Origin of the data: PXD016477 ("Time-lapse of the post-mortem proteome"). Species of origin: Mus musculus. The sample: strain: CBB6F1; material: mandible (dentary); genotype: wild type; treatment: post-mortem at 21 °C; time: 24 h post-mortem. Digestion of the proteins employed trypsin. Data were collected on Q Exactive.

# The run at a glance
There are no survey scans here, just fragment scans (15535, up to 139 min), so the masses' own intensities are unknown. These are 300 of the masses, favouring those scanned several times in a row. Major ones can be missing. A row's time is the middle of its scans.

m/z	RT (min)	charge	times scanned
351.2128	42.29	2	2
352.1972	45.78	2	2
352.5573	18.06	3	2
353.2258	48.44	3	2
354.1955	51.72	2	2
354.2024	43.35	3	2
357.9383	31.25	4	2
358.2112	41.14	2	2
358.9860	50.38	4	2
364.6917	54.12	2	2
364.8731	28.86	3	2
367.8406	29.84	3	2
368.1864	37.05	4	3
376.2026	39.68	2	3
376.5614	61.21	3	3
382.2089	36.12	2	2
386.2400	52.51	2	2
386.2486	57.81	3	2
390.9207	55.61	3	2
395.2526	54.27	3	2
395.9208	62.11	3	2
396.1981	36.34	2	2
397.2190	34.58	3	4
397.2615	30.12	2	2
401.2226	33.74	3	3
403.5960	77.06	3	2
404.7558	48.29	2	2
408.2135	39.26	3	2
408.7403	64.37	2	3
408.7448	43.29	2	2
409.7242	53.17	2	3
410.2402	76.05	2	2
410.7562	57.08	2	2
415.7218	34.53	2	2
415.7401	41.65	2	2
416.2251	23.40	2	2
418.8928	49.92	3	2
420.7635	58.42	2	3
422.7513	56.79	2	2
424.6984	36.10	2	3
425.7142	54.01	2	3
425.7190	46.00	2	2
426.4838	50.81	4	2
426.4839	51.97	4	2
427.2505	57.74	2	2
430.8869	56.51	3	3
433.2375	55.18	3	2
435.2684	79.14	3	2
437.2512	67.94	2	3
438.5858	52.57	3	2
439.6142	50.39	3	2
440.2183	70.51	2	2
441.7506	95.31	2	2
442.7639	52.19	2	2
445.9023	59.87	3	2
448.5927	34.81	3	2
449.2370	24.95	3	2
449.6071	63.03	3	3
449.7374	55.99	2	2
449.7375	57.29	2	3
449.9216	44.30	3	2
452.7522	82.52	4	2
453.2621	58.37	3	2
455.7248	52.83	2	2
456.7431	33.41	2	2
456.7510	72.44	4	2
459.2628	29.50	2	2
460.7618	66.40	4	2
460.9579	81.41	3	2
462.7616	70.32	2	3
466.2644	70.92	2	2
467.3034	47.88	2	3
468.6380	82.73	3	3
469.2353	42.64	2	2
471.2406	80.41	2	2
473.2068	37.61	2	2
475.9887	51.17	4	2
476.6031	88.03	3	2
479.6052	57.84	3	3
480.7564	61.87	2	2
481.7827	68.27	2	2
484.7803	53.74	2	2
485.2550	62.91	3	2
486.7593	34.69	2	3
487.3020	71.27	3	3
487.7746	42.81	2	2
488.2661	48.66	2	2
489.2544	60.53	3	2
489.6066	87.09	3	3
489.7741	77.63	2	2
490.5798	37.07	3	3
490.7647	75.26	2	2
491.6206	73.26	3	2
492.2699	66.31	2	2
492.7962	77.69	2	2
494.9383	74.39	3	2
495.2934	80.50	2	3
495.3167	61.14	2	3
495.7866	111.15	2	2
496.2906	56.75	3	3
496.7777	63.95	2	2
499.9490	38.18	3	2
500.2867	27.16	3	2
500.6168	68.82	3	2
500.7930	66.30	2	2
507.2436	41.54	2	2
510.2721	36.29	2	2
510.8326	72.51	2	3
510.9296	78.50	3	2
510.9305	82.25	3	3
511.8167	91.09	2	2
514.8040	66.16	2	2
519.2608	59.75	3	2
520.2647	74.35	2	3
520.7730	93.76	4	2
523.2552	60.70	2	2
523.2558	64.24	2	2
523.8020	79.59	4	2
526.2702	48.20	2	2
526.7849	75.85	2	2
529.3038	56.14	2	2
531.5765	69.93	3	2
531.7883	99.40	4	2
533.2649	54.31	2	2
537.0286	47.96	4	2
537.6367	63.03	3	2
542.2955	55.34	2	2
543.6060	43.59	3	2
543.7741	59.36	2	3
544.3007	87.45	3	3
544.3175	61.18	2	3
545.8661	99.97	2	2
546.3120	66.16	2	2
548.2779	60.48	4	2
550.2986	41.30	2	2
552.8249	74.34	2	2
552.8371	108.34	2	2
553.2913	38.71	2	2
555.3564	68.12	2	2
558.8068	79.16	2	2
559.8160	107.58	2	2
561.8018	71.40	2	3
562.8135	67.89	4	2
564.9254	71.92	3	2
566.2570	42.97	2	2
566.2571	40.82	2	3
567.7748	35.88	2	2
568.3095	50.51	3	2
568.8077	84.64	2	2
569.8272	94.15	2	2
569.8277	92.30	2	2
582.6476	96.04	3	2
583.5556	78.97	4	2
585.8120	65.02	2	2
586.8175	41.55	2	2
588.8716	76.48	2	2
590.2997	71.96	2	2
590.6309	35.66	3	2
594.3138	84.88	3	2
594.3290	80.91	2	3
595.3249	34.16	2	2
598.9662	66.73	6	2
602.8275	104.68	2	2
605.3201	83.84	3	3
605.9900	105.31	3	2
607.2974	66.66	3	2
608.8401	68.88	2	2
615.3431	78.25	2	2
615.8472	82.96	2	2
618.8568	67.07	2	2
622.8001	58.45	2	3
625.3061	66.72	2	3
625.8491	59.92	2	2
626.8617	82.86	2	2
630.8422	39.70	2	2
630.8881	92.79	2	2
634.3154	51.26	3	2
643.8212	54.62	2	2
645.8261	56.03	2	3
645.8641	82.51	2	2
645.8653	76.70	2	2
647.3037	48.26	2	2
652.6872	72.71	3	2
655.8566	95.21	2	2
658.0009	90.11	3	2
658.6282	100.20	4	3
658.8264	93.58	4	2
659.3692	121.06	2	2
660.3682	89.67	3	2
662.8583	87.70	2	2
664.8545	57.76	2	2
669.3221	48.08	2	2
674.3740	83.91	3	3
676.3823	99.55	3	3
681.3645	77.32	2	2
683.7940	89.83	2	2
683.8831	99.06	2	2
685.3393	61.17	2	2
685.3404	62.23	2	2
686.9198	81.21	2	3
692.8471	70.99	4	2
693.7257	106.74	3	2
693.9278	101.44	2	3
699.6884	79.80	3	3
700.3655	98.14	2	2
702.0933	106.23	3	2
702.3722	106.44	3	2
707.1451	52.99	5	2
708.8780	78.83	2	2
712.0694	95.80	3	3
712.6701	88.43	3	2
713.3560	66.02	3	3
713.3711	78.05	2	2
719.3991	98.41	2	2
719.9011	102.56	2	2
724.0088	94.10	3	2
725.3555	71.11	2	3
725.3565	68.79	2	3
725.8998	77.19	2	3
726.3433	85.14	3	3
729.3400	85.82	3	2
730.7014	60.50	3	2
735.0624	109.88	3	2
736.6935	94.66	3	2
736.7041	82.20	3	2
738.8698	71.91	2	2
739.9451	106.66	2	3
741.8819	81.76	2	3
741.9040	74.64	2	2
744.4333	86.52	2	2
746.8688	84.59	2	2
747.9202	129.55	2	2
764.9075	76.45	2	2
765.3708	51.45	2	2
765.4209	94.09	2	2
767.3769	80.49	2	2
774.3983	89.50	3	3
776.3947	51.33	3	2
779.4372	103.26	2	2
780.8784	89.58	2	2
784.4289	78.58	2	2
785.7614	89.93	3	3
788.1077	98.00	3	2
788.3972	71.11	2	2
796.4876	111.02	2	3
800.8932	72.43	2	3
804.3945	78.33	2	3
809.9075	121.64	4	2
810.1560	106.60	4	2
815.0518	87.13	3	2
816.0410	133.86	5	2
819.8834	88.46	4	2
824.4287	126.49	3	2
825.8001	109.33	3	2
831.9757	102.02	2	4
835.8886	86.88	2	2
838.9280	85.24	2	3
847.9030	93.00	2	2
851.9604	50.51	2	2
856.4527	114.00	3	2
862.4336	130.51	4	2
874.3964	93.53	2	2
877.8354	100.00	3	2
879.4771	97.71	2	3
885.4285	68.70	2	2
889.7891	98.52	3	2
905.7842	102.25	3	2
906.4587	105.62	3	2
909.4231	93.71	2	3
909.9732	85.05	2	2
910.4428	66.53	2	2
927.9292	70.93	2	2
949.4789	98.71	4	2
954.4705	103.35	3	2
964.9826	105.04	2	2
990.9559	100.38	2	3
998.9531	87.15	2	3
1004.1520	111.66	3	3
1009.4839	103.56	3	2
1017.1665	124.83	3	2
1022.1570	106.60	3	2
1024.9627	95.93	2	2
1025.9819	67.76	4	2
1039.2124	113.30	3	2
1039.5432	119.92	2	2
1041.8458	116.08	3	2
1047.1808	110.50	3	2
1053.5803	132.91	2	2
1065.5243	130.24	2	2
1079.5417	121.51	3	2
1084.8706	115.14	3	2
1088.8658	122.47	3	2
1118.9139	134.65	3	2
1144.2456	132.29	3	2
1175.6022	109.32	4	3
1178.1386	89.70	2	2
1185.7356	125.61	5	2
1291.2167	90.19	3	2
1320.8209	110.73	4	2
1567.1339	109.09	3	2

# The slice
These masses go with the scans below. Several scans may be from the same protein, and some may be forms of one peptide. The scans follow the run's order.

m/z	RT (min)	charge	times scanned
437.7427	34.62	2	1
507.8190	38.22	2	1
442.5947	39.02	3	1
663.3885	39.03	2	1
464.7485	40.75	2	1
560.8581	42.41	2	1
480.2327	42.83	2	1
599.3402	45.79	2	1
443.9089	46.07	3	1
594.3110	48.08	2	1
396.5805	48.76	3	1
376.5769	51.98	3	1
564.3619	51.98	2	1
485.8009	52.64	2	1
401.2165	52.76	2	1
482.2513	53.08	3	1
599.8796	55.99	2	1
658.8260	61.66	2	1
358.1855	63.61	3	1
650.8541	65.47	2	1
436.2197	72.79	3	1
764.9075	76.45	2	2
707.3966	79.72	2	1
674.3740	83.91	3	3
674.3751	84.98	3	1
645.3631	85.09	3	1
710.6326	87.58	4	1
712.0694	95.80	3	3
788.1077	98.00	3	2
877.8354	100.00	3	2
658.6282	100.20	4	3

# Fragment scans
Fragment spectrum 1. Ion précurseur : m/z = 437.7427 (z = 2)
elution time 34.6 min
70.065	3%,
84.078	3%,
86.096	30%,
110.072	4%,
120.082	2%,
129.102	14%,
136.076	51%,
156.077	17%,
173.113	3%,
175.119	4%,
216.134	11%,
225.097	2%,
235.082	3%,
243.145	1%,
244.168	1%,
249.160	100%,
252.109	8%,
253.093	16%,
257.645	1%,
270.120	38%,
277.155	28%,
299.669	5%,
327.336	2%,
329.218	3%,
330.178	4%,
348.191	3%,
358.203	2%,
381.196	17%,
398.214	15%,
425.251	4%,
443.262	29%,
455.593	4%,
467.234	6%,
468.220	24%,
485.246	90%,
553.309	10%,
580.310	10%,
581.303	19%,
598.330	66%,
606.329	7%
Peptide call: LYISKNH
Match probability: 99%
Peak assignments:
ion	m/z
y1	156.08
y2	270.12
y3	398.21
y4	485.25
y5	598.33
y5++	299.67
b2	277.16
y2-H2O	252.11
y2-NH3	253.09
y4-H2O	467.23
y4-NH3	468.22
y5-NH3	581.30
a2	249.16
internal SK	216.13
internal KN	243.15
internal ISK	329.22
internal SKN	330.18
internal ISKN	443.26
immonium L/I	86.10
immonium H	110.07
immonium Y	136.08

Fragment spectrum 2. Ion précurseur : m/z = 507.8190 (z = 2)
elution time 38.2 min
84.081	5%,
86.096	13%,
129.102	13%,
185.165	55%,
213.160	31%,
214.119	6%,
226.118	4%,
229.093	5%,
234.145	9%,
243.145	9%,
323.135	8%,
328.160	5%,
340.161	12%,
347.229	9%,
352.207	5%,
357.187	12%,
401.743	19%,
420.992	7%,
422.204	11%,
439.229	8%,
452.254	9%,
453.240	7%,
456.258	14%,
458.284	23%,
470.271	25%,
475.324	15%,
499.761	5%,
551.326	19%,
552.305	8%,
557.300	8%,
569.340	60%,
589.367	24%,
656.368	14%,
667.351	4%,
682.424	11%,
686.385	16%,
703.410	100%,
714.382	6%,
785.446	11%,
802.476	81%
Peptide call: VLVNNKISK
Match probability: 99%
Peak assignments:
ion	m/z
y2	234.15
y3	347.23
y4	475.32
y5	589.37
y6	703.41
y6++	352.21
y7	802.48
y7++	401.74
y8++	458.28
b2	213.16
y1-H2O	129.10
y6-NH3	686.39
y7-NH3	785.45
a2	185.17
internal VN	214.12
internal NN	229.09
internal NK	243.15
internal VNN	328.16
internal NNK	357.19
internal VNNK	456.26
internal NNKI	470.27
immonium K-NH3	84.08
immonium L/I	86.10

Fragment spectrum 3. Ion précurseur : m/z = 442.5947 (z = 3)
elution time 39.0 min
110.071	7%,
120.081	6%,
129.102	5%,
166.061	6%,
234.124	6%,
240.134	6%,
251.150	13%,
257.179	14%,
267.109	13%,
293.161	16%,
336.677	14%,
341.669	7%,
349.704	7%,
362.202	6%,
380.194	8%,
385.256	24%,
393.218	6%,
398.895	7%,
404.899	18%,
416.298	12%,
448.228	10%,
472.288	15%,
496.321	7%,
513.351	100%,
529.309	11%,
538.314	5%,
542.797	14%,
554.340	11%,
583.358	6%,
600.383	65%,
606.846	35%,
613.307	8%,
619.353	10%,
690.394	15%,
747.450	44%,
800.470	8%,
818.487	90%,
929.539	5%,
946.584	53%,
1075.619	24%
Peptide call: IHEKAFSPLRK
Match probability: 99%
Peak assignments:
ion	m/z
y3	416.30
y4	513.35
y4++	257.18
y5	600.38
y6	747.45
y7	818.49
y8	946.58
y9	1075.62
y9++	538.31
y10++	606.85
y10+++	404.90
b2	251.15
b3	380.19
y1-H2O	129.10
y4-NH3	496.32
y5-NH3	583.36
y9-H2O++	529.31
internal HE	267.11
immonium H	110.07
immonium F	120.08

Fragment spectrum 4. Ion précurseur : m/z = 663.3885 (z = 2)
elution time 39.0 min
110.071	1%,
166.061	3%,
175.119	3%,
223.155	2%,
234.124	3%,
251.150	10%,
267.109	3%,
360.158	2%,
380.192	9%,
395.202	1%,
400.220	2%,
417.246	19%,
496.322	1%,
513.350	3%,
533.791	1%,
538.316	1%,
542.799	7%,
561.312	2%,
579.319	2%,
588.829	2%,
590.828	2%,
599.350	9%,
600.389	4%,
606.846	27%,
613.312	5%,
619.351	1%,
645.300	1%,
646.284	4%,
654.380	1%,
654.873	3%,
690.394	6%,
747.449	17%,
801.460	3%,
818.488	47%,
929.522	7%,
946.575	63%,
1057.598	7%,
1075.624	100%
Same neutral mass as scan 3, at another charge and at about the same time. Shared peaks include scan 3's b3, y4, y6, y7, y8, y9, y9++ and y10++.
Peptide call: IHEKAFSPLRK
Match probability: 99%
Peak assignments:
ion	m/z
y4	513.35
y6	747.45
y7	818.49
y8	946.58
y9	1075.62
y9++	538.32
y10++	606.85
b2	251.15
b3	380.19
b5	579.32
y4-NH3	496.32
y7-NH3	801.46
b5-H2O	561.31
a2	223.16
prec-H2O++	654.38
prec-NH3++	654.87
internal HE	267.11
internal HEK	395.20
immonium H	110.07

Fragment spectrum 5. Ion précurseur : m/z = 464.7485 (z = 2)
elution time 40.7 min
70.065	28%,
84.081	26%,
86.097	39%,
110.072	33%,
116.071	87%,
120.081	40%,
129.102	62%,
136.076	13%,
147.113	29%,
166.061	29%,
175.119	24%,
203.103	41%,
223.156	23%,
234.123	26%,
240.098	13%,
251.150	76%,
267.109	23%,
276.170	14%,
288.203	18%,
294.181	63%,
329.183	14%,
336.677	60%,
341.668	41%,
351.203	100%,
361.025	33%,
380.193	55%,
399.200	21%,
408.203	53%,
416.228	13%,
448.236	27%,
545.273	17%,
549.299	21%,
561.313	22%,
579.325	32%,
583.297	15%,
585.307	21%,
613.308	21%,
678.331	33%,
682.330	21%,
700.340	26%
Compared with scan 3, the neutral mass is about 397.28 Da lighter. Recurring here: that scan's b2 and b3. Moved by the same mass, divided by the ion's charge: scan 3's y4 to 116.07 (y1 here), y5 to 203.10 (y2 here), y8 to 549.30 (y5 here), y10++ to 408.20 (y7++ here).
Peptide call: IHEKAFSP
Match probability: 99%
Peak assignments:
ion	m/z
y1	116.07
y2	203.10
y5	549.30
y7++	408.20
b2	251.15
b3	380.19
b5	579.33
y7-H2O++	399.20
b5-H2O	561.31
a2	223.16
internal HE	267.11
internal EKA	329.18
immonium P	70.07
immonium K-NH3	84.08
immonium L/I	86.10
immonium H	110.07
immonium F	120.08

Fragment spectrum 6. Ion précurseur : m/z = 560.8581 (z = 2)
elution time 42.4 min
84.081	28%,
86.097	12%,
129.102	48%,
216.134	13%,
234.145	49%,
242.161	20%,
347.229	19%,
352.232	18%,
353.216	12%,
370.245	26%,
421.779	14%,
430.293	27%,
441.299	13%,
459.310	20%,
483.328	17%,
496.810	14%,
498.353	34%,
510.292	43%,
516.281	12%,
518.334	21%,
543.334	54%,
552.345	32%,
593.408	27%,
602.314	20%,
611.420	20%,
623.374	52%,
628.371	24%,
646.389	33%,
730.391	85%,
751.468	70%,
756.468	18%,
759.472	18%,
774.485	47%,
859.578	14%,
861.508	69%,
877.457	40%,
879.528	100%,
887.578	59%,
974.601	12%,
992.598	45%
Peptide call: KLQKLYISK
Match probability: 99%
Peak assignments:
ion	m/z
y2	234.15
y3	347.23
y4	510.29
y5	623.37
y6	751.47
y7	879.53
y8++	496.81
b3	370.25
b5	611.42
b6	774.49
b7	887.58
b8	974.60
y1-H2O	129.10
y2-H2O	216.13
y7-H2O	861.51
b3-H2O	352.23
b3-NH3	353.22
b5-H2O	593.41
b6-H2O	756.47
a7	859.58
prec-NH3++	552.35
internal LQKL	483.33
internal KLYI	518.33
immonium K-NH3	84.08
immonium L/I	86.10

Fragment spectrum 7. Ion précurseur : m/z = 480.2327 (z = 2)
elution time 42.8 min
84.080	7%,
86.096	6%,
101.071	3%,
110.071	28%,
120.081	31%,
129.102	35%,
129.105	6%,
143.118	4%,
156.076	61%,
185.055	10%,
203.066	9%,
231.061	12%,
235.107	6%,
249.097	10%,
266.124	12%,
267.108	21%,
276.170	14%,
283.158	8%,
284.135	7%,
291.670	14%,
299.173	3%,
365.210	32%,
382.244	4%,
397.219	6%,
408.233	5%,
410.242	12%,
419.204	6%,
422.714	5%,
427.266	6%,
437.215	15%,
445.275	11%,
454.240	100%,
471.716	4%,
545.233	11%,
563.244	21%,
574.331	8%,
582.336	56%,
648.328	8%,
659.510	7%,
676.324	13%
Peptide call: DDFKGLQH
Match probability: 99%
Peak assignments:
ion	m/z
y1	156.08
y2	284.14
y3	397.22
y4	454.24
y5	582.34
y5++	291.67
y6++	365.21
y7++	422.71
b2	231.06
b5	563.24
b6	676.32
y2-H2O	266.12
y2-NH3	267.11
y4-NH3	437.22
y5-NH3++	283.16
b5-H2O	545.23
a2	203.07
prec-NH3++	471.72
internal FK	276.17
internal GLQ	299.17
internal KGLQ	427.27
immonium K-NH3	84.08
immonium L/I	86.10
immonium Q	101.07
immonium H	110.07
immonium F	120.08

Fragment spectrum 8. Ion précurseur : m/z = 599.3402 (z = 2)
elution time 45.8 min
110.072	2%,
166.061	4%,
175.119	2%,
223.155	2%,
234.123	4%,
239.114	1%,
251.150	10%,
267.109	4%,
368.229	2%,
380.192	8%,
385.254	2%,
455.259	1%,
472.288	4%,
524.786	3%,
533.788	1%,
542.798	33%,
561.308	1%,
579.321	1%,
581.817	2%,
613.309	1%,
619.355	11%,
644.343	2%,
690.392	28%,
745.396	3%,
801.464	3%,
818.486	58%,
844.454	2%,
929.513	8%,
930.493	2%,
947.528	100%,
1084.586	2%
Compared with scan 3, the neutral mass is about 128.10 Da lighter. The peaks in common include scan 3's b2 and b3. Shifted by that mass: that scan's y4 to 385.25 (y3 here), y5 to 472.29 (y4 here), y6 to 619.36 (y5 here), y7 to 690.39 (y6 here), y8 to 818.49 (y7 here).
Peptide call: IHEKAFSPLR
Match probability: 99%
Peak assignments:
ion	m/z
y1	175.12
y3	385.25
y4	472.29
y5	619.36
y6	690.39
y7	818.49
y8	947.53
y9	1084.59
y9++	542.80
b2	251.15
b3	380.19
b5	579.32
y3-NH3	368.23
y4-NH3	455.26
y7-NH3	801.46
y8-H2O	929.51
y9-H2O++	533.79
b5-H2O	561.31
a2	223.16
internal HE-CO	239.11
internal HE	267.11
immonium H	110.07

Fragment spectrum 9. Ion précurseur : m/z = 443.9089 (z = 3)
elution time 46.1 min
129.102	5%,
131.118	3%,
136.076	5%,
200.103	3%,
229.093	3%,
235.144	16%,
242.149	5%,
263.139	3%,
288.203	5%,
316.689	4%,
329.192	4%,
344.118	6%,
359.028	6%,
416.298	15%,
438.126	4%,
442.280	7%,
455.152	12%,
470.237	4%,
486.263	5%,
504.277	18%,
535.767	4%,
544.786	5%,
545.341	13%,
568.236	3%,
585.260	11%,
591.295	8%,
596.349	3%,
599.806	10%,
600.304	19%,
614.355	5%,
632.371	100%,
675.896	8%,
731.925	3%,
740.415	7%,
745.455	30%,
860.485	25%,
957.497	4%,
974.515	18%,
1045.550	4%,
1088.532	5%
Peptide call: LQNNDISELRK
Match probability: 99%
Peak assignments:
ion	m/z
y3	416.30
y4	545.34
y5	632.37
y5++	316.69
y6	745.46
y7	860.49
y8	974.52
y9++	544.79
b2	242.15
b4	470.24
b5	585.26
y1-H2O	129.10
y5-H2O	614.36
y8-NH3	957.50
y10-H2O++	599.81
y10-NH3++	600.30
b5-NH3	568.24
internal NN	229.09
internal NND	344.12
internal SELR	486.26

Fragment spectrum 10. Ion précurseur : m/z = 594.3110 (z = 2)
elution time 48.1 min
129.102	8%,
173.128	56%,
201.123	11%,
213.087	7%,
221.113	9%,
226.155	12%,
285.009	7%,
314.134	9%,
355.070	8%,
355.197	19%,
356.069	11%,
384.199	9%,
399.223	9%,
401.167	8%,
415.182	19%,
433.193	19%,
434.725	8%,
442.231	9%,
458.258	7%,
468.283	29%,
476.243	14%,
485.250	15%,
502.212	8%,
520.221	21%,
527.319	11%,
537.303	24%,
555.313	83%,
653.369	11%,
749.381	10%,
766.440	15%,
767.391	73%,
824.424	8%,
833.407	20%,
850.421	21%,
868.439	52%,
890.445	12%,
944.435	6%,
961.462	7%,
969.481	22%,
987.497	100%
Peptide call: TVPKEISPDTT
Match probability: 99%
Peak assignments:
ion	m/z
y2	221.11
y4	433.19
y5	520.22
y8	890.45
y9	987.50
b2	201.12
b5	555.31
y4-H2O	415.18
y5-H2O	502.21
y9-H2O	969.48
y9-H2O++	485.25
b5-H2O	537.30
a2	173.13
a5	527.32
internal PD	213.09
internal PK	226.16
internal PDT	314.13
internal PKE	355.20
internal SPDT	401.17
internal KEIS	458.26
internal PKEI	468.28

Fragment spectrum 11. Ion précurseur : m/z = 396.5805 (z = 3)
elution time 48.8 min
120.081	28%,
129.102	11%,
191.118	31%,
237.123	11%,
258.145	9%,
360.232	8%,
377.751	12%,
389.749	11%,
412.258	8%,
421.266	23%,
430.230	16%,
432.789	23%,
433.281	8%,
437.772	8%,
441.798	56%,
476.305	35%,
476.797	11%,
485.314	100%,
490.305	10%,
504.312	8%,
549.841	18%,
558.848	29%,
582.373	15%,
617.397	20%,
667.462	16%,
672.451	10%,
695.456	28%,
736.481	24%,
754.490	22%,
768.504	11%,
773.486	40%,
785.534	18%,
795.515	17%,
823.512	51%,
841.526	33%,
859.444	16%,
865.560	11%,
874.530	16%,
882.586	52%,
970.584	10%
Peptide call: AFSPLRKLQK
Match probability: 99%
Peak assignments:
ion	m/z
y5	672.45
y6	785.53
y7	882.59
y7++	441.80
y8++	485.31
y9++	558.85
y1-H2O	129.10
y2-NH3	258.15
y6-NH3	768.50
y7-NH3	865.56
y7-NH3++	433.28
y8-H2O++	476.31
y8-NH3++	476.80
y9-H2O++	549.84
a2	191.12
internal PLRKLQ	736.48
immonium F	120.08

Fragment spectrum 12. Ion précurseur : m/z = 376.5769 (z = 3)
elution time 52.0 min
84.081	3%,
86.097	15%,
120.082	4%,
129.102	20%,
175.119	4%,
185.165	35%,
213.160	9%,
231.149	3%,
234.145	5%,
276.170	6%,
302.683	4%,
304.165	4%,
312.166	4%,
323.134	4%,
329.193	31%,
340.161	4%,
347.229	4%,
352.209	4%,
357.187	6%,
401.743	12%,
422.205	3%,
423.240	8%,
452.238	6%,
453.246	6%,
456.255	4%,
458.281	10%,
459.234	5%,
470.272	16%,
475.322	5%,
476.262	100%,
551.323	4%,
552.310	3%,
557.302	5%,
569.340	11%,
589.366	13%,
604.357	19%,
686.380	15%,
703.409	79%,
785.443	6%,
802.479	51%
Compared with scan 2, this peptide measures about 113.09 Da heavier. Recurring here: scan 2's y3, y4, y5, y6, y6++, y7, y7++ and y8++.
Peptide call: LVLVNNKISK
Match probability: 99%
Peak assignments:
ion	m/z
y2	234.15
y3	347.23
y4	475.32
y5	589.37
y6	703.41
y6++	352.21
y7	802.48
y7++	401.74
y8++	458.28
b2	213.16
y1-H2O	129.10
y6-NH3	686.38
a2	185.17
internal NNK	357.19
internal VNNK	456.26
internal NNKI	470.27
immonium K-NH3	84.08
immonium L/I	86.10

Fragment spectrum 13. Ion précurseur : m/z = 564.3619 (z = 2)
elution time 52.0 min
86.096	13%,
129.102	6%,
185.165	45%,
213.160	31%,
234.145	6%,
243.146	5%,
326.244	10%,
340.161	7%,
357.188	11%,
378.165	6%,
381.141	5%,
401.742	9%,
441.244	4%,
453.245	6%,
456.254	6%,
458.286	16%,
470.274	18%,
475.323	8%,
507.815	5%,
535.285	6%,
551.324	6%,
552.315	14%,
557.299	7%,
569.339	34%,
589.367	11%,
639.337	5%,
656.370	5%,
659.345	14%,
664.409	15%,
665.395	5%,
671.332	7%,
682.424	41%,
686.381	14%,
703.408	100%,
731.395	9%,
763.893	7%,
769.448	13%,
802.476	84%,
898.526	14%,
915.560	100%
Same neutral mass as scan 12, in a different charge state and at about the same time. The peaks in common include that scan's b2, y2, y4, y5, y6, y7, y7++ and y8++.
Peptide call: LVLVNNKISK
Match probability: 99%
Peak assignments:
ion	m/z
y2	234.15
y4	475.32
y5	589.37
y6	703.41
y7	802.48
y7++	401.74
y8	915.56
y8++	458.29
y9++	507.82
b2	213.16
b3	326.24
y1-H2O	129.10
y6-NH3	686.38
a2	185.17
internal NK	243.15
internal NNK	357.19
internal LVNN	441.24
internal VNNK	456.25
internal NNKI	470.27
immonium L/I	86.10

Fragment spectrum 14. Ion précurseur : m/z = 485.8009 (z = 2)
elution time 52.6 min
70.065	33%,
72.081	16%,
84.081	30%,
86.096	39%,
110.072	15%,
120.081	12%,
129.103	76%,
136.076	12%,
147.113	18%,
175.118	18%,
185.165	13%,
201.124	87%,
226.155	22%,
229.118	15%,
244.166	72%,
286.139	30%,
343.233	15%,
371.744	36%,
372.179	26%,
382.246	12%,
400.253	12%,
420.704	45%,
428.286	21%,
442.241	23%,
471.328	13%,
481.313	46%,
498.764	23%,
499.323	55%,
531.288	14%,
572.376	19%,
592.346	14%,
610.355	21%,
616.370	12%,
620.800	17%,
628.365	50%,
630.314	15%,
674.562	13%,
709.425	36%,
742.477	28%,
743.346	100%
Peptide call: DLGLKTVPK
Match probability: 99%
Peak assignments:
ion	m/z
y1	147.11
y2	244.17
y3	343.23
y5	572.38
y7	742.48
y7++	371.74
y8++	428.29
b2	229.12
b3	286.14
b6	628.37
y1-H2O	129.10
y2-H2O	226.16
b6-H2O	610.36
b7-H2O	709.43
a2	201.12
internal GLKT	400.25
immonium P	70.07
immonium V	72.08
immonium K-NH3	84.08
immonium L/I	86.10

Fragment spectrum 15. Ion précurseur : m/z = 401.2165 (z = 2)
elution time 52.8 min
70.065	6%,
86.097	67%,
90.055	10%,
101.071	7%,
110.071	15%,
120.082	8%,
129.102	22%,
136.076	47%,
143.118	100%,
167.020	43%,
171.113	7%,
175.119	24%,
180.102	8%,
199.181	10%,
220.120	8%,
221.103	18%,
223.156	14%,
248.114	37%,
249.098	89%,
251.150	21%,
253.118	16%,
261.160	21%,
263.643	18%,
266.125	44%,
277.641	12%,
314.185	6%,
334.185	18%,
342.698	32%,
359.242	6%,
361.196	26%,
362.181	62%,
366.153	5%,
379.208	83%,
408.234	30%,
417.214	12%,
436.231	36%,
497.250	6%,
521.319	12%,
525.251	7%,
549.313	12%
Peptide call: GLQHLYA
Match probability: 35%
Peak assignments:
ion	m/z
y1	90.06
y2	253.12
b2	171.11
b4	436.23
b5	549.31
a2	143.12
a4	408.23
a5	521.32
internal LQH	379.21
immonium L/I	86.10
immonium Q	101.07
immonium H	110.07
immonium Y	136.08

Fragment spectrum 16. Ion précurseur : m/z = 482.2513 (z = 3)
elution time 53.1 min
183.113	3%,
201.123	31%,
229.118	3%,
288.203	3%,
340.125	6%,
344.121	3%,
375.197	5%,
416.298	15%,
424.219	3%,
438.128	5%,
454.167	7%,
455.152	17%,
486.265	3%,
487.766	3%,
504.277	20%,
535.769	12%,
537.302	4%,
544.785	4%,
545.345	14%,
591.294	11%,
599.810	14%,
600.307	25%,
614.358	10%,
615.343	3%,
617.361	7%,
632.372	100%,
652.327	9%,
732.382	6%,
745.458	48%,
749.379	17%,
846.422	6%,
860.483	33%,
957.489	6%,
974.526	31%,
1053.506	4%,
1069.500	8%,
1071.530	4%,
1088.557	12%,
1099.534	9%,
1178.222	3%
Relative to scan 9, the neutral mass is about 115.03 Da heavier. Shared peaks include scan 9's y3, y4, y5, y6, y7, y8 and y9++.
Peptide call: DLQNNDISELRK
Match probability: 99%
Peak assignments:
ion	m/z
y3	416.30
y4	545.35
y5	632.37
y6	745.46
y7	860.48
y8	974.53
y8++	487.77
y9++	544.79
b2	229.12
y5-H2O	614.36
y5-NH3	615.34
y10-H2O++	599.81
y10-NH3++	600.31
a2	201.12
internal NND	344.12
internal SELR	486.27

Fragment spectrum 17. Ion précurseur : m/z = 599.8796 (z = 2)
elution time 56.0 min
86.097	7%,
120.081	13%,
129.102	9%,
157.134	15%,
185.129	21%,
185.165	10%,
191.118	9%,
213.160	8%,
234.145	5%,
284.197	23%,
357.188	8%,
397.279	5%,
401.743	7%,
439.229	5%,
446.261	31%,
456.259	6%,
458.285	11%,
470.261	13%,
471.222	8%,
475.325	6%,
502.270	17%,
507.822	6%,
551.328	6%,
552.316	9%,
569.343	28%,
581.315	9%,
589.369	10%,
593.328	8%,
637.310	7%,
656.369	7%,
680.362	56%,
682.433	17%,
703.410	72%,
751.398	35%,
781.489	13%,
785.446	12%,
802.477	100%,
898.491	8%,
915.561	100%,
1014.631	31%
Relative to scan 13, the neutral mass is about 71.04 Da heavier. The peaks in common include scan 13's y4, y5, y6, y7, y7++, y8, y8++ and y9++. Shifted by that mass: scan 13's b2 to 284.20 (b3 here), b3 to 397.28 (b4 here).
Peptide call: ALVLVNNKISK
Match probability: 99%
Peak assignments:
ion	m/z
y2	234.15
y4	475.33
y5	589.37
y6	703.41
y7	802.48
y7++	401.74
y8	915.56
y8++	458.29
y9	1014.63
y9++	507.82
b2	185.13
b3	284.20
b4	397.28
y1-H2O	129.10
y7-NH3	785.45
a2	157.13
internal LV-CO	185.17
internal LV	213.16
internal NNK	357.19
internal VNNK	456.26
immonium L/I	86.10

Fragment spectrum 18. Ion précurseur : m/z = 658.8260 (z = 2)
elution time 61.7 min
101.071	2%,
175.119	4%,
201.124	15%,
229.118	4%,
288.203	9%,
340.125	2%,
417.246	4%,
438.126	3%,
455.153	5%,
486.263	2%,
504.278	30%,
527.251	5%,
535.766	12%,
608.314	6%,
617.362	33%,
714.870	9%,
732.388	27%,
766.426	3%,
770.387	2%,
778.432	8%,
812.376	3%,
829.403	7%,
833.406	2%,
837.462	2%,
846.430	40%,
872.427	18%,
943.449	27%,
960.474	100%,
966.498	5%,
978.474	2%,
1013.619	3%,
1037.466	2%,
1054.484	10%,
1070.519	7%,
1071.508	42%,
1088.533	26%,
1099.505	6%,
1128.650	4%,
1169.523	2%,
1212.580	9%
Relative to scan 16, the neutral mass is about 128.09 Da lighter. Recurring here: scan 16's b2. Shifted by that mass: scan 16's y3 to 288.20 (y2 here), y4 to 417.25 (y3 here), y5 to 504.28 (y4 here), y6 to 617.36 (y5 here), y7 to 732.39 (y6 here).
Peptide call: DLQNNDISELR
Match probability: 99%
Peak assignments:
ion	m/z
y1	175.12
y2	288.20
y3	417.25
y4	504.28
y5	617.36
y6	732.39
y7	846.43
y8	960.47
y9	1088.53
b2	229.12
y4-H2O	486.26
y7-NH3	829.40
y8-NH3	943.45
y9-H2O	1070.52
y9-NH3	1071.51
y9-H2O++	535.77
a2	201.12
immonium Q	101.07

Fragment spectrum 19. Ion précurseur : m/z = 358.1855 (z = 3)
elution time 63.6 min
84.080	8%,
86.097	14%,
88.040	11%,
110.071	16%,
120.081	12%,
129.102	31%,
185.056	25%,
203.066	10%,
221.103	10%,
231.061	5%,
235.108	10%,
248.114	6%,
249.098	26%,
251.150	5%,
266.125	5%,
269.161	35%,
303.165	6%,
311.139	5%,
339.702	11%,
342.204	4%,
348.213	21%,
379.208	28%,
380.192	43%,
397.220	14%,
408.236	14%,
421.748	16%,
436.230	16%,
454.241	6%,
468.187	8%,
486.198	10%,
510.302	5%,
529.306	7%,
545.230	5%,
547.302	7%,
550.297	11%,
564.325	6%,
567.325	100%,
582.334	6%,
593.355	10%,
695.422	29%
Relative to scan 7, this peptide measures about 113.08 Da heavier. Recurring here: scan 7's b2. Moved by the same mass: scan 7's y1 to 269.16 (y2 here), y2 to 397.22 (y3 here), y3 to 510.30 (y4 here), y4 to 567.33 (y5 here), y5 to 695.42 (y6 here).
Peptide call: DDFKGLQHL
Match probability: 99%
Peak assignments:
ion	m/z
y2	269.16
y3	397.22
y4	510.30
y5	567.33
y6	695.42
y6++	348.21
y7++	421.75
b2	231.06
y2-H2O	251.15
y3-H2O	379.21
y3-NH3	380.19
y5-NH3	550.30
y6-NH3++	339.70
b5-H2O	545.23
a1	88.04
a2	203.07
internal QH	266.13
internal GLQH	436.23
immonium K-NH3	84.08
immonium L/I	86.10
immonium H	110.07
immonium F	120.08

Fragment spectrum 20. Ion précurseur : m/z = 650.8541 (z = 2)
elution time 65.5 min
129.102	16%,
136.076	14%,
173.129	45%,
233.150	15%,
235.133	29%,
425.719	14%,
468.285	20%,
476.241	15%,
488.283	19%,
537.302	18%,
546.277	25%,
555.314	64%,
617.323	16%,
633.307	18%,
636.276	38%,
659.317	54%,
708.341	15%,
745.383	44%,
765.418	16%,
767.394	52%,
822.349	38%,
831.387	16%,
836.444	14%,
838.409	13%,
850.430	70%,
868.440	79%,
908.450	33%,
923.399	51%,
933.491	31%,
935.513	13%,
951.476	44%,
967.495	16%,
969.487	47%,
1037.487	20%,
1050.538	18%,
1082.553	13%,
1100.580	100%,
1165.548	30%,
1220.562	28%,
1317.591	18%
Compared with scan 10, this peptide measures about 113.09 Da heavier. The peaks in common include scan 10's b5. Moved by the same mass: that scan's y4 to 546.28 (y5 here), y5 to 633.31 (y6 here), y9 to 1100.58 (y10 here).
Peptide call: TVPKEISPDTTL
Match probability: 99%
Peak assignments:
ion	m/z
y2	233.15
y5	546.28
y6	633.31
y10	1100.58
b5	555.31
b5-H2O	537.30
b10-H2O	1050.54
a2	173.13

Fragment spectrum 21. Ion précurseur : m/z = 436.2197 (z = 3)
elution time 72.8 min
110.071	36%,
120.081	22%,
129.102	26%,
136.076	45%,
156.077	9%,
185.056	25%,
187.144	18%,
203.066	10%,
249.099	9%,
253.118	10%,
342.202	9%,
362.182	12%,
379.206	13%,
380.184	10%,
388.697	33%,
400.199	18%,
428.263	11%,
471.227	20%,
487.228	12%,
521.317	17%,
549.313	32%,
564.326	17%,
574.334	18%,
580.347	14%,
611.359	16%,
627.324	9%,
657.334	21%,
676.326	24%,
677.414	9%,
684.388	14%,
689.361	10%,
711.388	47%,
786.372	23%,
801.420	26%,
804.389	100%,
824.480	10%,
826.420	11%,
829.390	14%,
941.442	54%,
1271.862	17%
Peptide call: DDFKGLQHLYA
Match probability: 98%
Peak assignments:
ion	m/z
y2	253.12
y7	801.42
b6	676.33
b7	804.39
b8	941.44
b8++	471.23
b7-H2O	786.37
a2	203.07
internal LQH	379.21
immonium H	110.07
immonium F	120.08
immonium Y	136.08

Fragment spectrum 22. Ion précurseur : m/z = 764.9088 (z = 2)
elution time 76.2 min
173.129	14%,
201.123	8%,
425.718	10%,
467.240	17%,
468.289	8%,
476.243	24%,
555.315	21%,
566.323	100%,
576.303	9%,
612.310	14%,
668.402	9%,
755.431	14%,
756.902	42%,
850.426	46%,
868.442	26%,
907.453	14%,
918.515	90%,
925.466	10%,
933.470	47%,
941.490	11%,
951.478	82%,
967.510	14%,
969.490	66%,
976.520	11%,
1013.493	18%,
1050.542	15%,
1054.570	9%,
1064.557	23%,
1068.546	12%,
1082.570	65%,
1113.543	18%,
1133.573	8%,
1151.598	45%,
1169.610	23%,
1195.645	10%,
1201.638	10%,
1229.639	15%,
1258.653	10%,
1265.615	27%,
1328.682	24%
Against scan 10, this peptide measures about 341.20 Da heavier. Recurring here: scan 10's b2 and b5. Shifted by that mass: that scan's y9 to 1328.68 (y12 here).
Peptide call: TVPKEISPDTTLLD
Match probability: 99%
Peak assignments:
ion	m/z
y12	1328.68
b2	201.12
b5	555.32
b6	668.40
b7	755.43
b9	967.51
b10	1068.55
b11	1169.61
b10-H2O	1050.54
b11-H2O	1151.60
b11-H2O++	576.30
a2	173.13

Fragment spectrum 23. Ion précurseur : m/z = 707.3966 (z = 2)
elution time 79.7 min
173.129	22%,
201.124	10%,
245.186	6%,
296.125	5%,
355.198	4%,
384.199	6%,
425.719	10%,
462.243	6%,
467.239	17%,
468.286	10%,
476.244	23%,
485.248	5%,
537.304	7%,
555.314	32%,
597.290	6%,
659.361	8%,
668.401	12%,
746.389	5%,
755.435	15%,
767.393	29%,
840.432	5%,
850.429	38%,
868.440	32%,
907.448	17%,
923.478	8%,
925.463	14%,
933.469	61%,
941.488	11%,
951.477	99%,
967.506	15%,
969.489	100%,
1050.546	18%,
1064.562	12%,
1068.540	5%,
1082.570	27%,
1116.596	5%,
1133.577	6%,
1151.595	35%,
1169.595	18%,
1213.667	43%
Relative to scan 20, the neutral mass is about 113.09 Da heavier. Recurring here: scan 20's b5. Shifted by that mass: that scan's y5 to 659.36 (y6 here), y6 to 746.39 (y7 here), y10 to 1213.67 (y11 here).
Peptide call: TVPKEISPDTTLL
Match probability: 99%
Peak assignments:
ion	m/z
y2	245.19
y6	659.36
y7	746.39
y10	1116.60
y11	1213.67
b2	201.12
b5	555.31
b6	668.40
b7	755.44
b9	967.51
b10	1068.54
b11	1169.60
b5-H2O	537.30
b10-H2O	1050.55
b11-H2O	1151.60
a2	173.13
internal PKE	355.20

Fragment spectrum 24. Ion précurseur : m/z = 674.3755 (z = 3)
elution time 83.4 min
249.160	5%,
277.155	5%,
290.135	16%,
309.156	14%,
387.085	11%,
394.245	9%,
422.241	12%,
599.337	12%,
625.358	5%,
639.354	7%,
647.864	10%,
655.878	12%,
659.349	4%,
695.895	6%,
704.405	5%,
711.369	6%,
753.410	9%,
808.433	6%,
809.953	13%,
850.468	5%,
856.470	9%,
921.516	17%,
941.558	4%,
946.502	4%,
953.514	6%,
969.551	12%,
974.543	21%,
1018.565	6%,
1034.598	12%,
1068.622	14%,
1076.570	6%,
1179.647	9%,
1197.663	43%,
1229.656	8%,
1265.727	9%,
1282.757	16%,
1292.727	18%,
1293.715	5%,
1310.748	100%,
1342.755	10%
Peptide call: LYISKNHLVEIPPNLPSS
Match probability: 99%
Peak assignments:
ion	m/z
y3	290.14
y7	711.37
b2	277.16
b7	856.47
b8	969.55
b9	1068.62
b10	1197.66
b10++	599.34
b11	1310.75
b11++	655.88
b12++	704.41
b14++	809.95
b10-H2O	1179.65
b11-H2O	1292.73
b11-NH3	1293.72
b12-NH3++	695.90
a2	249.16
a8	941.56
a11	1282.76
internal PPN	309.16
internal IPPN	422.24

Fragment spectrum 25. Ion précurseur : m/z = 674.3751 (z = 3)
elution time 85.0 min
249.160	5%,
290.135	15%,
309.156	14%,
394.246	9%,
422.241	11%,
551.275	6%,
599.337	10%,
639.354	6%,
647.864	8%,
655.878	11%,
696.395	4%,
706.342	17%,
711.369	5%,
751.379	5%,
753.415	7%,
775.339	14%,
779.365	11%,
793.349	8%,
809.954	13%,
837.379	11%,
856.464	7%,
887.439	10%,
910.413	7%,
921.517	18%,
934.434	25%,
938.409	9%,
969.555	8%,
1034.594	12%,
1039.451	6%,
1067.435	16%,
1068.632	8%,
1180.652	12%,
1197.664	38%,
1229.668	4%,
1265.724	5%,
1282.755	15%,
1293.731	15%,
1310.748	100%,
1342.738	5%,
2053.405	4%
The same precursor as scan 24, but 2 min later. Recurring here: scan 24's b9, b10, b10++, b11, b11++, b14++, y3 and y7.
Peptide call: LYISKNHLVEIPPNLPSS
Match probability: 90%
Peak assignments:
ion	m/z
y3	290.14
y7	711.37
b7	856.46
b8	969.56
b9	1068.63
b10	1197.66
b10++	599.34
b11	1310.75
b11++	655.88
b14++	809.95
b11-NH3	1293.73
a2	249.16
a11	1282.76
internal PPN	309.16
internal IPPN	422.24

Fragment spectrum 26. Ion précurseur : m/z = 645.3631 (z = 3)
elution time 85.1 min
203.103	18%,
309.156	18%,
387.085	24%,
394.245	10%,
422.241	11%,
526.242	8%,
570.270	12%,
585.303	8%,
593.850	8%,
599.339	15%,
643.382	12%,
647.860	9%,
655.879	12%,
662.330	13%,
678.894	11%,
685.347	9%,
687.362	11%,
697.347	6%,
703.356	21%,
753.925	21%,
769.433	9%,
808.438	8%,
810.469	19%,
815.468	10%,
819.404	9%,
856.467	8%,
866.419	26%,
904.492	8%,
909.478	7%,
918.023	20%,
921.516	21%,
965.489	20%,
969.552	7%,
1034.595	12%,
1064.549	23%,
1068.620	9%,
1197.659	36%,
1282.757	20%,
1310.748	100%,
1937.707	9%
Compared with scan 25, this peptide measures about 87.04 Da lighter. The peaks in common include scan 25's b7, b8, b9, b10, b10++, b11 and b11++. Shifted by that mass: that scan's y3 to 203.10 (y2 here).
Peptide call: LYISKNHLVEIPPNLPS
Match probability: 90%
Peak assignments:
ion	m/z
y2	203.10
b7	856.47
b8	969.55
b9	1068.62
b10	1197.66
b10++	599.34
b11	1310.75
b11++	655.88
a11	1282.76
internal PPN	309.16
internal IPPN	422.24

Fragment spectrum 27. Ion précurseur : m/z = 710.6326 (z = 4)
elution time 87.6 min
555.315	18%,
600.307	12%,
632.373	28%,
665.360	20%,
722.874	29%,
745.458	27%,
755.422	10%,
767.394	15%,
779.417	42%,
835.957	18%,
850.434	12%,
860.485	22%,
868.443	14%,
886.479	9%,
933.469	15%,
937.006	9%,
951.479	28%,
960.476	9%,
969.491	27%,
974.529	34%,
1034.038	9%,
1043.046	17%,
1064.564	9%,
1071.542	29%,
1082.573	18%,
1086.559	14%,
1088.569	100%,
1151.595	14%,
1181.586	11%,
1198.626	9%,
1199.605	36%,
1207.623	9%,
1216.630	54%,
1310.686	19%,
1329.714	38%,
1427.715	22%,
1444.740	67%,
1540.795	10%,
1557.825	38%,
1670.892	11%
Against scan 16, the neutral mass is about 1394.77 Da heavier. The peaks in common include that scan's y5, y6, y7 and y8.
Peptide call: TVPKEISPDTTLLDLQNNDISELRK
Match probability: 99%
Peak assignments:
ion	m/z
y5	632.37
y6	745.46
y7	860.49
y8	974.53
y9	1088.57
y10	1216.63
y11	1329.71
y11++	665.36
y12	1444.74
y12++	722.87
y13	1557.83
y13++	779.42
y14++	835.96
y15++	886.48
y16++	937.01
y18++	1043.05
y19++	1086.56
y21++	1207.62
b5	555.32
y9-NH3	1071.54
y10-H2O	1198.63
y10-NH3	1199.61
y10-NH3++	600.31
y12-NH3	1427.72
y13-NH3	1540.80
y18-H2O++	1034.04
b11-H2O	1151.60

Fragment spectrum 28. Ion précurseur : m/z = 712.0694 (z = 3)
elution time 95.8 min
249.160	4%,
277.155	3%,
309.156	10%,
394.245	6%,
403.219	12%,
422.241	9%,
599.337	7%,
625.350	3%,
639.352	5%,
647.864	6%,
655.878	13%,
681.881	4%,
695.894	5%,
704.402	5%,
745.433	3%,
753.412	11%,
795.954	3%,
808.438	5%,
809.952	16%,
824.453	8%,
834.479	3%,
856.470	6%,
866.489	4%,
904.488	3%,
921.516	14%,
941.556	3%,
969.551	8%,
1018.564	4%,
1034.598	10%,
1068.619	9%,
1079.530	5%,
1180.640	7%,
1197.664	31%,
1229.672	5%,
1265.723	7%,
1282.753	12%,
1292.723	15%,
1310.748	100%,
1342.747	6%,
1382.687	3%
Compared with scan 24, this peptide measures about 113.08 Da heavier. The peaks in common include scan 24's b8, b9, b10, b10++, b11, b11++, b12++ and b14++. Moved by the same mass: that scan's y3 to 403.22 (y4 here), y7 to 824.45 (y8 here).
Peptide call: LYISKNHLVEIPPNLPSSL
Match probability: 99%
Peak assignments:
ion	m/z
y4	403.22
y8	824.45
b2	277.16
b7	856.47
b8	969.55
b9	1068.62
b10	1197.66
b10++	599.34
b11	1310.75
b11++	655.88
b12++	704.40
b14++	809.95
b15++	866.49
b10-NH3	1180.64
b12-NH3++	695.89
a2	249.16
a8	941.56
a11	1282.75
internal PPN	309.16
internal IPPN	422.24

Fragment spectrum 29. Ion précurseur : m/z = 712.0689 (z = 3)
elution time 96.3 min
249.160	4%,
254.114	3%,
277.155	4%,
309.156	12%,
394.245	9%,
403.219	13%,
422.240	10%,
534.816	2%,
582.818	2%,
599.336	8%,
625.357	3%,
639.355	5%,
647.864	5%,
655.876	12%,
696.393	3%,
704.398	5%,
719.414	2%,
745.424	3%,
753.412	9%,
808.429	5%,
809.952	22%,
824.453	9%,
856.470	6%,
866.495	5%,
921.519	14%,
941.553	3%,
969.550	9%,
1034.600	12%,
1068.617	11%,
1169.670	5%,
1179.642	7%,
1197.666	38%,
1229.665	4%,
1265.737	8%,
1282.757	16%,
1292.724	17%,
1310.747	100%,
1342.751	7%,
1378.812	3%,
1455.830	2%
Same precursor as scan 28. Recurring here: scan 28's b10++, b11, b11++, b12++, b14++, b15++, y4 and y8.
Peptide call: LYISKNHLVEIPPNLPSSL
Match probability: 99%
Peak assignments:
ion	m/z
y4	403.22
y8	824.45
b2	277.16
b6	719.41
b7	856.47
b8	969.55
b9	1068.62
b9++	534.82
b10	1197.67
b10++	599.34
b11	1310.75
b11++	655.88
b12++	704.40
b14++	809.95
b15++	866.50
b10-H2O	1179.64
b11-H2O	1292.72
a2	249.16
a8	941.55
a10	1169.67
a11	1282.76
internal PPN	309.16
internal IPPN	422.24

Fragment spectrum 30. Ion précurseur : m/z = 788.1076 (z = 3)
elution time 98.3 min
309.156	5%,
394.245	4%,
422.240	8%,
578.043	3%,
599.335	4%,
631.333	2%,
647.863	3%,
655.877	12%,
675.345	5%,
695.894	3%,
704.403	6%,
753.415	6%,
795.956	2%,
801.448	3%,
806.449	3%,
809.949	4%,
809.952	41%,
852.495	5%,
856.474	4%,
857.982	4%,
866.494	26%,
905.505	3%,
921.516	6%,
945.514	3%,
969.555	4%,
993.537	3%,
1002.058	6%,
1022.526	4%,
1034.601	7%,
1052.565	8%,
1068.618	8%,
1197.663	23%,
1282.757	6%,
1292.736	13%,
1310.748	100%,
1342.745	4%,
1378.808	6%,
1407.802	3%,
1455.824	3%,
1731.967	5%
Compared with scan 28, this peptide measures about 228.11 Da heavier. Recurring here: that scan's b9, b10, b10++, b11, b11++, b12++, b14++ and b15++. Moved by the same mass: that scan's y4 to 631.33 (y6 here), y8 to 1052.57 (y10 here).
Peptide call: LYISKNHLVEIPPNLPSSLVE
Match probability: 90%
Peak assignments:
ion	m/z
y6	631.33
y10	1052.57
b7	856.47
b8	969.56
b9	1068.62
b10	1197.66
b10++	599.34
b11	1310.75
b11++	655.88
b12	1407.80
b12++	704.40
b14++	809.95
b15	1731.97
b15++	866.49
b18++	1002.06
b11-H2O	1292.74
b12-NH3++	695.89
b15-NH3++	857.98
b18-NH3++	993.54
a11	1282.76
internal PPN	309.16
internal IPPN	422.24

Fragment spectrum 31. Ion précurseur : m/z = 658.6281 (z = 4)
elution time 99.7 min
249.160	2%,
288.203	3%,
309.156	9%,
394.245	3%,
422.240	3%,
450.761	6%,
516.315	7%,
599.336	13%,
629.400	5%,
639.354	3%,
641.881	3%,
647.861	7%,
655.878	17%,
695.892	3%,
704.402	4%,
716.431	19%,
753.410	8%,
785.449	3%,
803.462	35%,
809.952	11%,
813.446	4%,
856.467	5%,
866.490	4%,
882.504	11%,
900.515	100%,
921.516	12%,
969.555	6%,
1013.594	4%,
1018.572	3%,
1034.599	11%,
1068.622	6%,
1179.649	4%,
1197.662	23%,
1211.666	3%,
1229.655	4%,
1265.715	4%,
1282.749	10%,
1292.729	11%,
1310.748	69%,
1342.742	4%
Against scan 30, the neutral mass is about 269.18 Da heavier. Recurring here: scan 30's b9, b10, b10++, b11, b11++, b12++, b14++ and b15++. Moved by the same mass: scan 30's y6 to 900.52 (y8 here).
Peptide call: LYISKNHLVEIPPNLPSSLVELR
Match probability: 99%
Peak assignments:
ion	m/z
y2	288.20
y4	516.32
y5	629.40
y6	716.43
y7	803.46
y8	900.52
y8++	450.76
y9	1013.59
b7	856.47
b8	969.56
b9	1068.62
b10	1197.66
b10++	599.34
b11	1310.75
b11++	655.88
b12++	704.40
b14++	809.95
b15++	866.49
b17+++	639.35
y7-H2O	785.45
y8-H2O	882.50
b10-H2O	1179.65
b11-H2O	1292.73
b12-NH3++	695.89
a2	249.16
a11	1282.75
internal PPN	309.16
internal IPPN	422.24

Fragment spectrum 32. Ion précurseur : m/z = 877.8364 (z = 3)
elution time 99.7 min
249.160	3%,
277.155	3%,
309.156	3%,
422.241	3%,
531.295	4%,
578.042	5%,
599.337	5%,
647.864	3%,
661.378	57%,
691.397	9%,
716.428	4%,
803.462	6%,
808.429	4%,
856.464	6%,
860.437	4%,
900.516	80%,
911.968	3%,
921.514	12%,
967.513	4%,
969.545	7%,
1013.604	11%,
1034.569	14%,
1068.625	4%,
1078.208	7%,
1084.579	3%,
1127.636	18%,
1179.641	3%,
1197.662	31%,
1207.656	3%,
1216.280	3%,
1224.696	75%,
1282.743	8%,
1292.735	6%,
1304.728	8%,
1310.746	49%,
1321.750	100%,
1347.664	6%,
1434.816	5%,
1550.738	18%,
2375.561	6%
The same neutral mass as scan 31, at another charge and at about the same time. Recurring here: that scan's b9, b10, b10++, b11, y6, y7, y8 and y9.
Peptide call: LYISKNHLVEIPPNLPSSLVELR
Match probability: 99%
Peak assignments:
ion	m/z
y6	716.43
y7	803.46
y8	900.52
y9	1013.60
y10	1127.64
y11	1224.70
y12	1321.75
y12++	661.38
y13	1434.82
b2	277.16
b7	856.46
b8	969.55
b9	1068.63
b10	1197.66
b10++	599.34
b11	1310.75
y11-NH3	1207.66
y12-NH3	1304.73
b10-H2O	1179.64
b11-H2O	1292.74
a2	249.16
internal PPN	309.16
internal IPPN	422.24

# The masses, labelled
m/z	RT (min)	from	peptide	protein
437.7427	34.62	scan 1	LYISKNH	Bgn
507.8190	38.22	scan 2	VLVNNKISK	Bgn
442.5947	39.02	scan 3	IHEKAFSPLRK	Bgn
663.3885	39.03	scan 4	IHEKAFSPLRK	Bgn
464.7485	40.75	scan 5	IHEKAFSP	Bgn
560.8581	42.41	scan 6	KLQKLYISK	Bgn
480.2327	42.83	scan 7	DDFKGLQH	Bgn
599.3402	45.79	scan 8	IHEKAFSPLR	Bgn
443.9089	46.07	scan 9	LQNNDISELRK	Bgn
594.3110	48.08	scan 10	TVPKEISPDTT	Bgn
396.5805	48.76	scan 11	AFSPLRKLQK	Bgn
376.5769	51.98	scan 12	LVLVNNKISK	Bgn
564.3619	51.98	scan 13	LVLVNNKISK	Bgn
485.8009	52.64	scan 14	DLGLKTVPK	Bgn
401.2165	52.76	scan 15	GLQHLYA (only a guess)	Bgn, if the peptide is right
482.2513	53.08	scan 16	DLQNNDISELRK	Bgn
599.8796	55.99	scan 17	ALVLVNNKISK	Bgn
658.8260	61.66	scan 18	DLQNNDISELR	Bgn
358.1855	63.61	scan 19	DDFKGLQHL	Bgn
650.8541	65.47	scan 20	TVPKEISPDTTL	Bgn
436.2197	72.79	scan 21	DDFKGLQHLYA	Bgn
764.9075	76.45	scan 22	TVPKEISPDTTLLD	Bgn
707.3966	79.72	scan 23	TVPKEISPDTTLL	Bgn
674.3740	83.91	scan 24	LYISKNHLVEIPPNLPSS	Bgn
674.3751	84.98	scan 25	LYISKNHLVEIPPNLPSS	Bgn
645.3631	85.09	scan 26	LYISKNHLVEIPPNLPS	Bgn
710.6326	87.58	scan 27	TVPKEISPDTTLLDLQNNDISELRK	Bgn
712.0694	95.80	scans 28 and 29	LYISKNHLVEIPPNLPSSL	Bgn
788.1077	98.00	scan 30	LYISKNHLVEIPPNLPSSLVE	Bgn
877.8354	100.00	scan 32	LYISKNHLVEIPPNLPSSLVELR	Bgn
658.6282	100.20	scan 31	LYISKNHLVEIPPNLPSSLVELR	Bgn

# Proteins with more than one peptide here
- Scans 1, 2, 3, 4, 5, 6, 7, 8, 9, 10, 11, 12, 13, 14, 16, 17, 18, 19, 20, 21, 22, 23, 24, 25, 26, 27, 28, 29, 30, 31 and 32: 26 peptides of Biglycan (Bgn, P28653). These scans cover residues 79-166 of its 369 residues. Scan 15 may belong here too.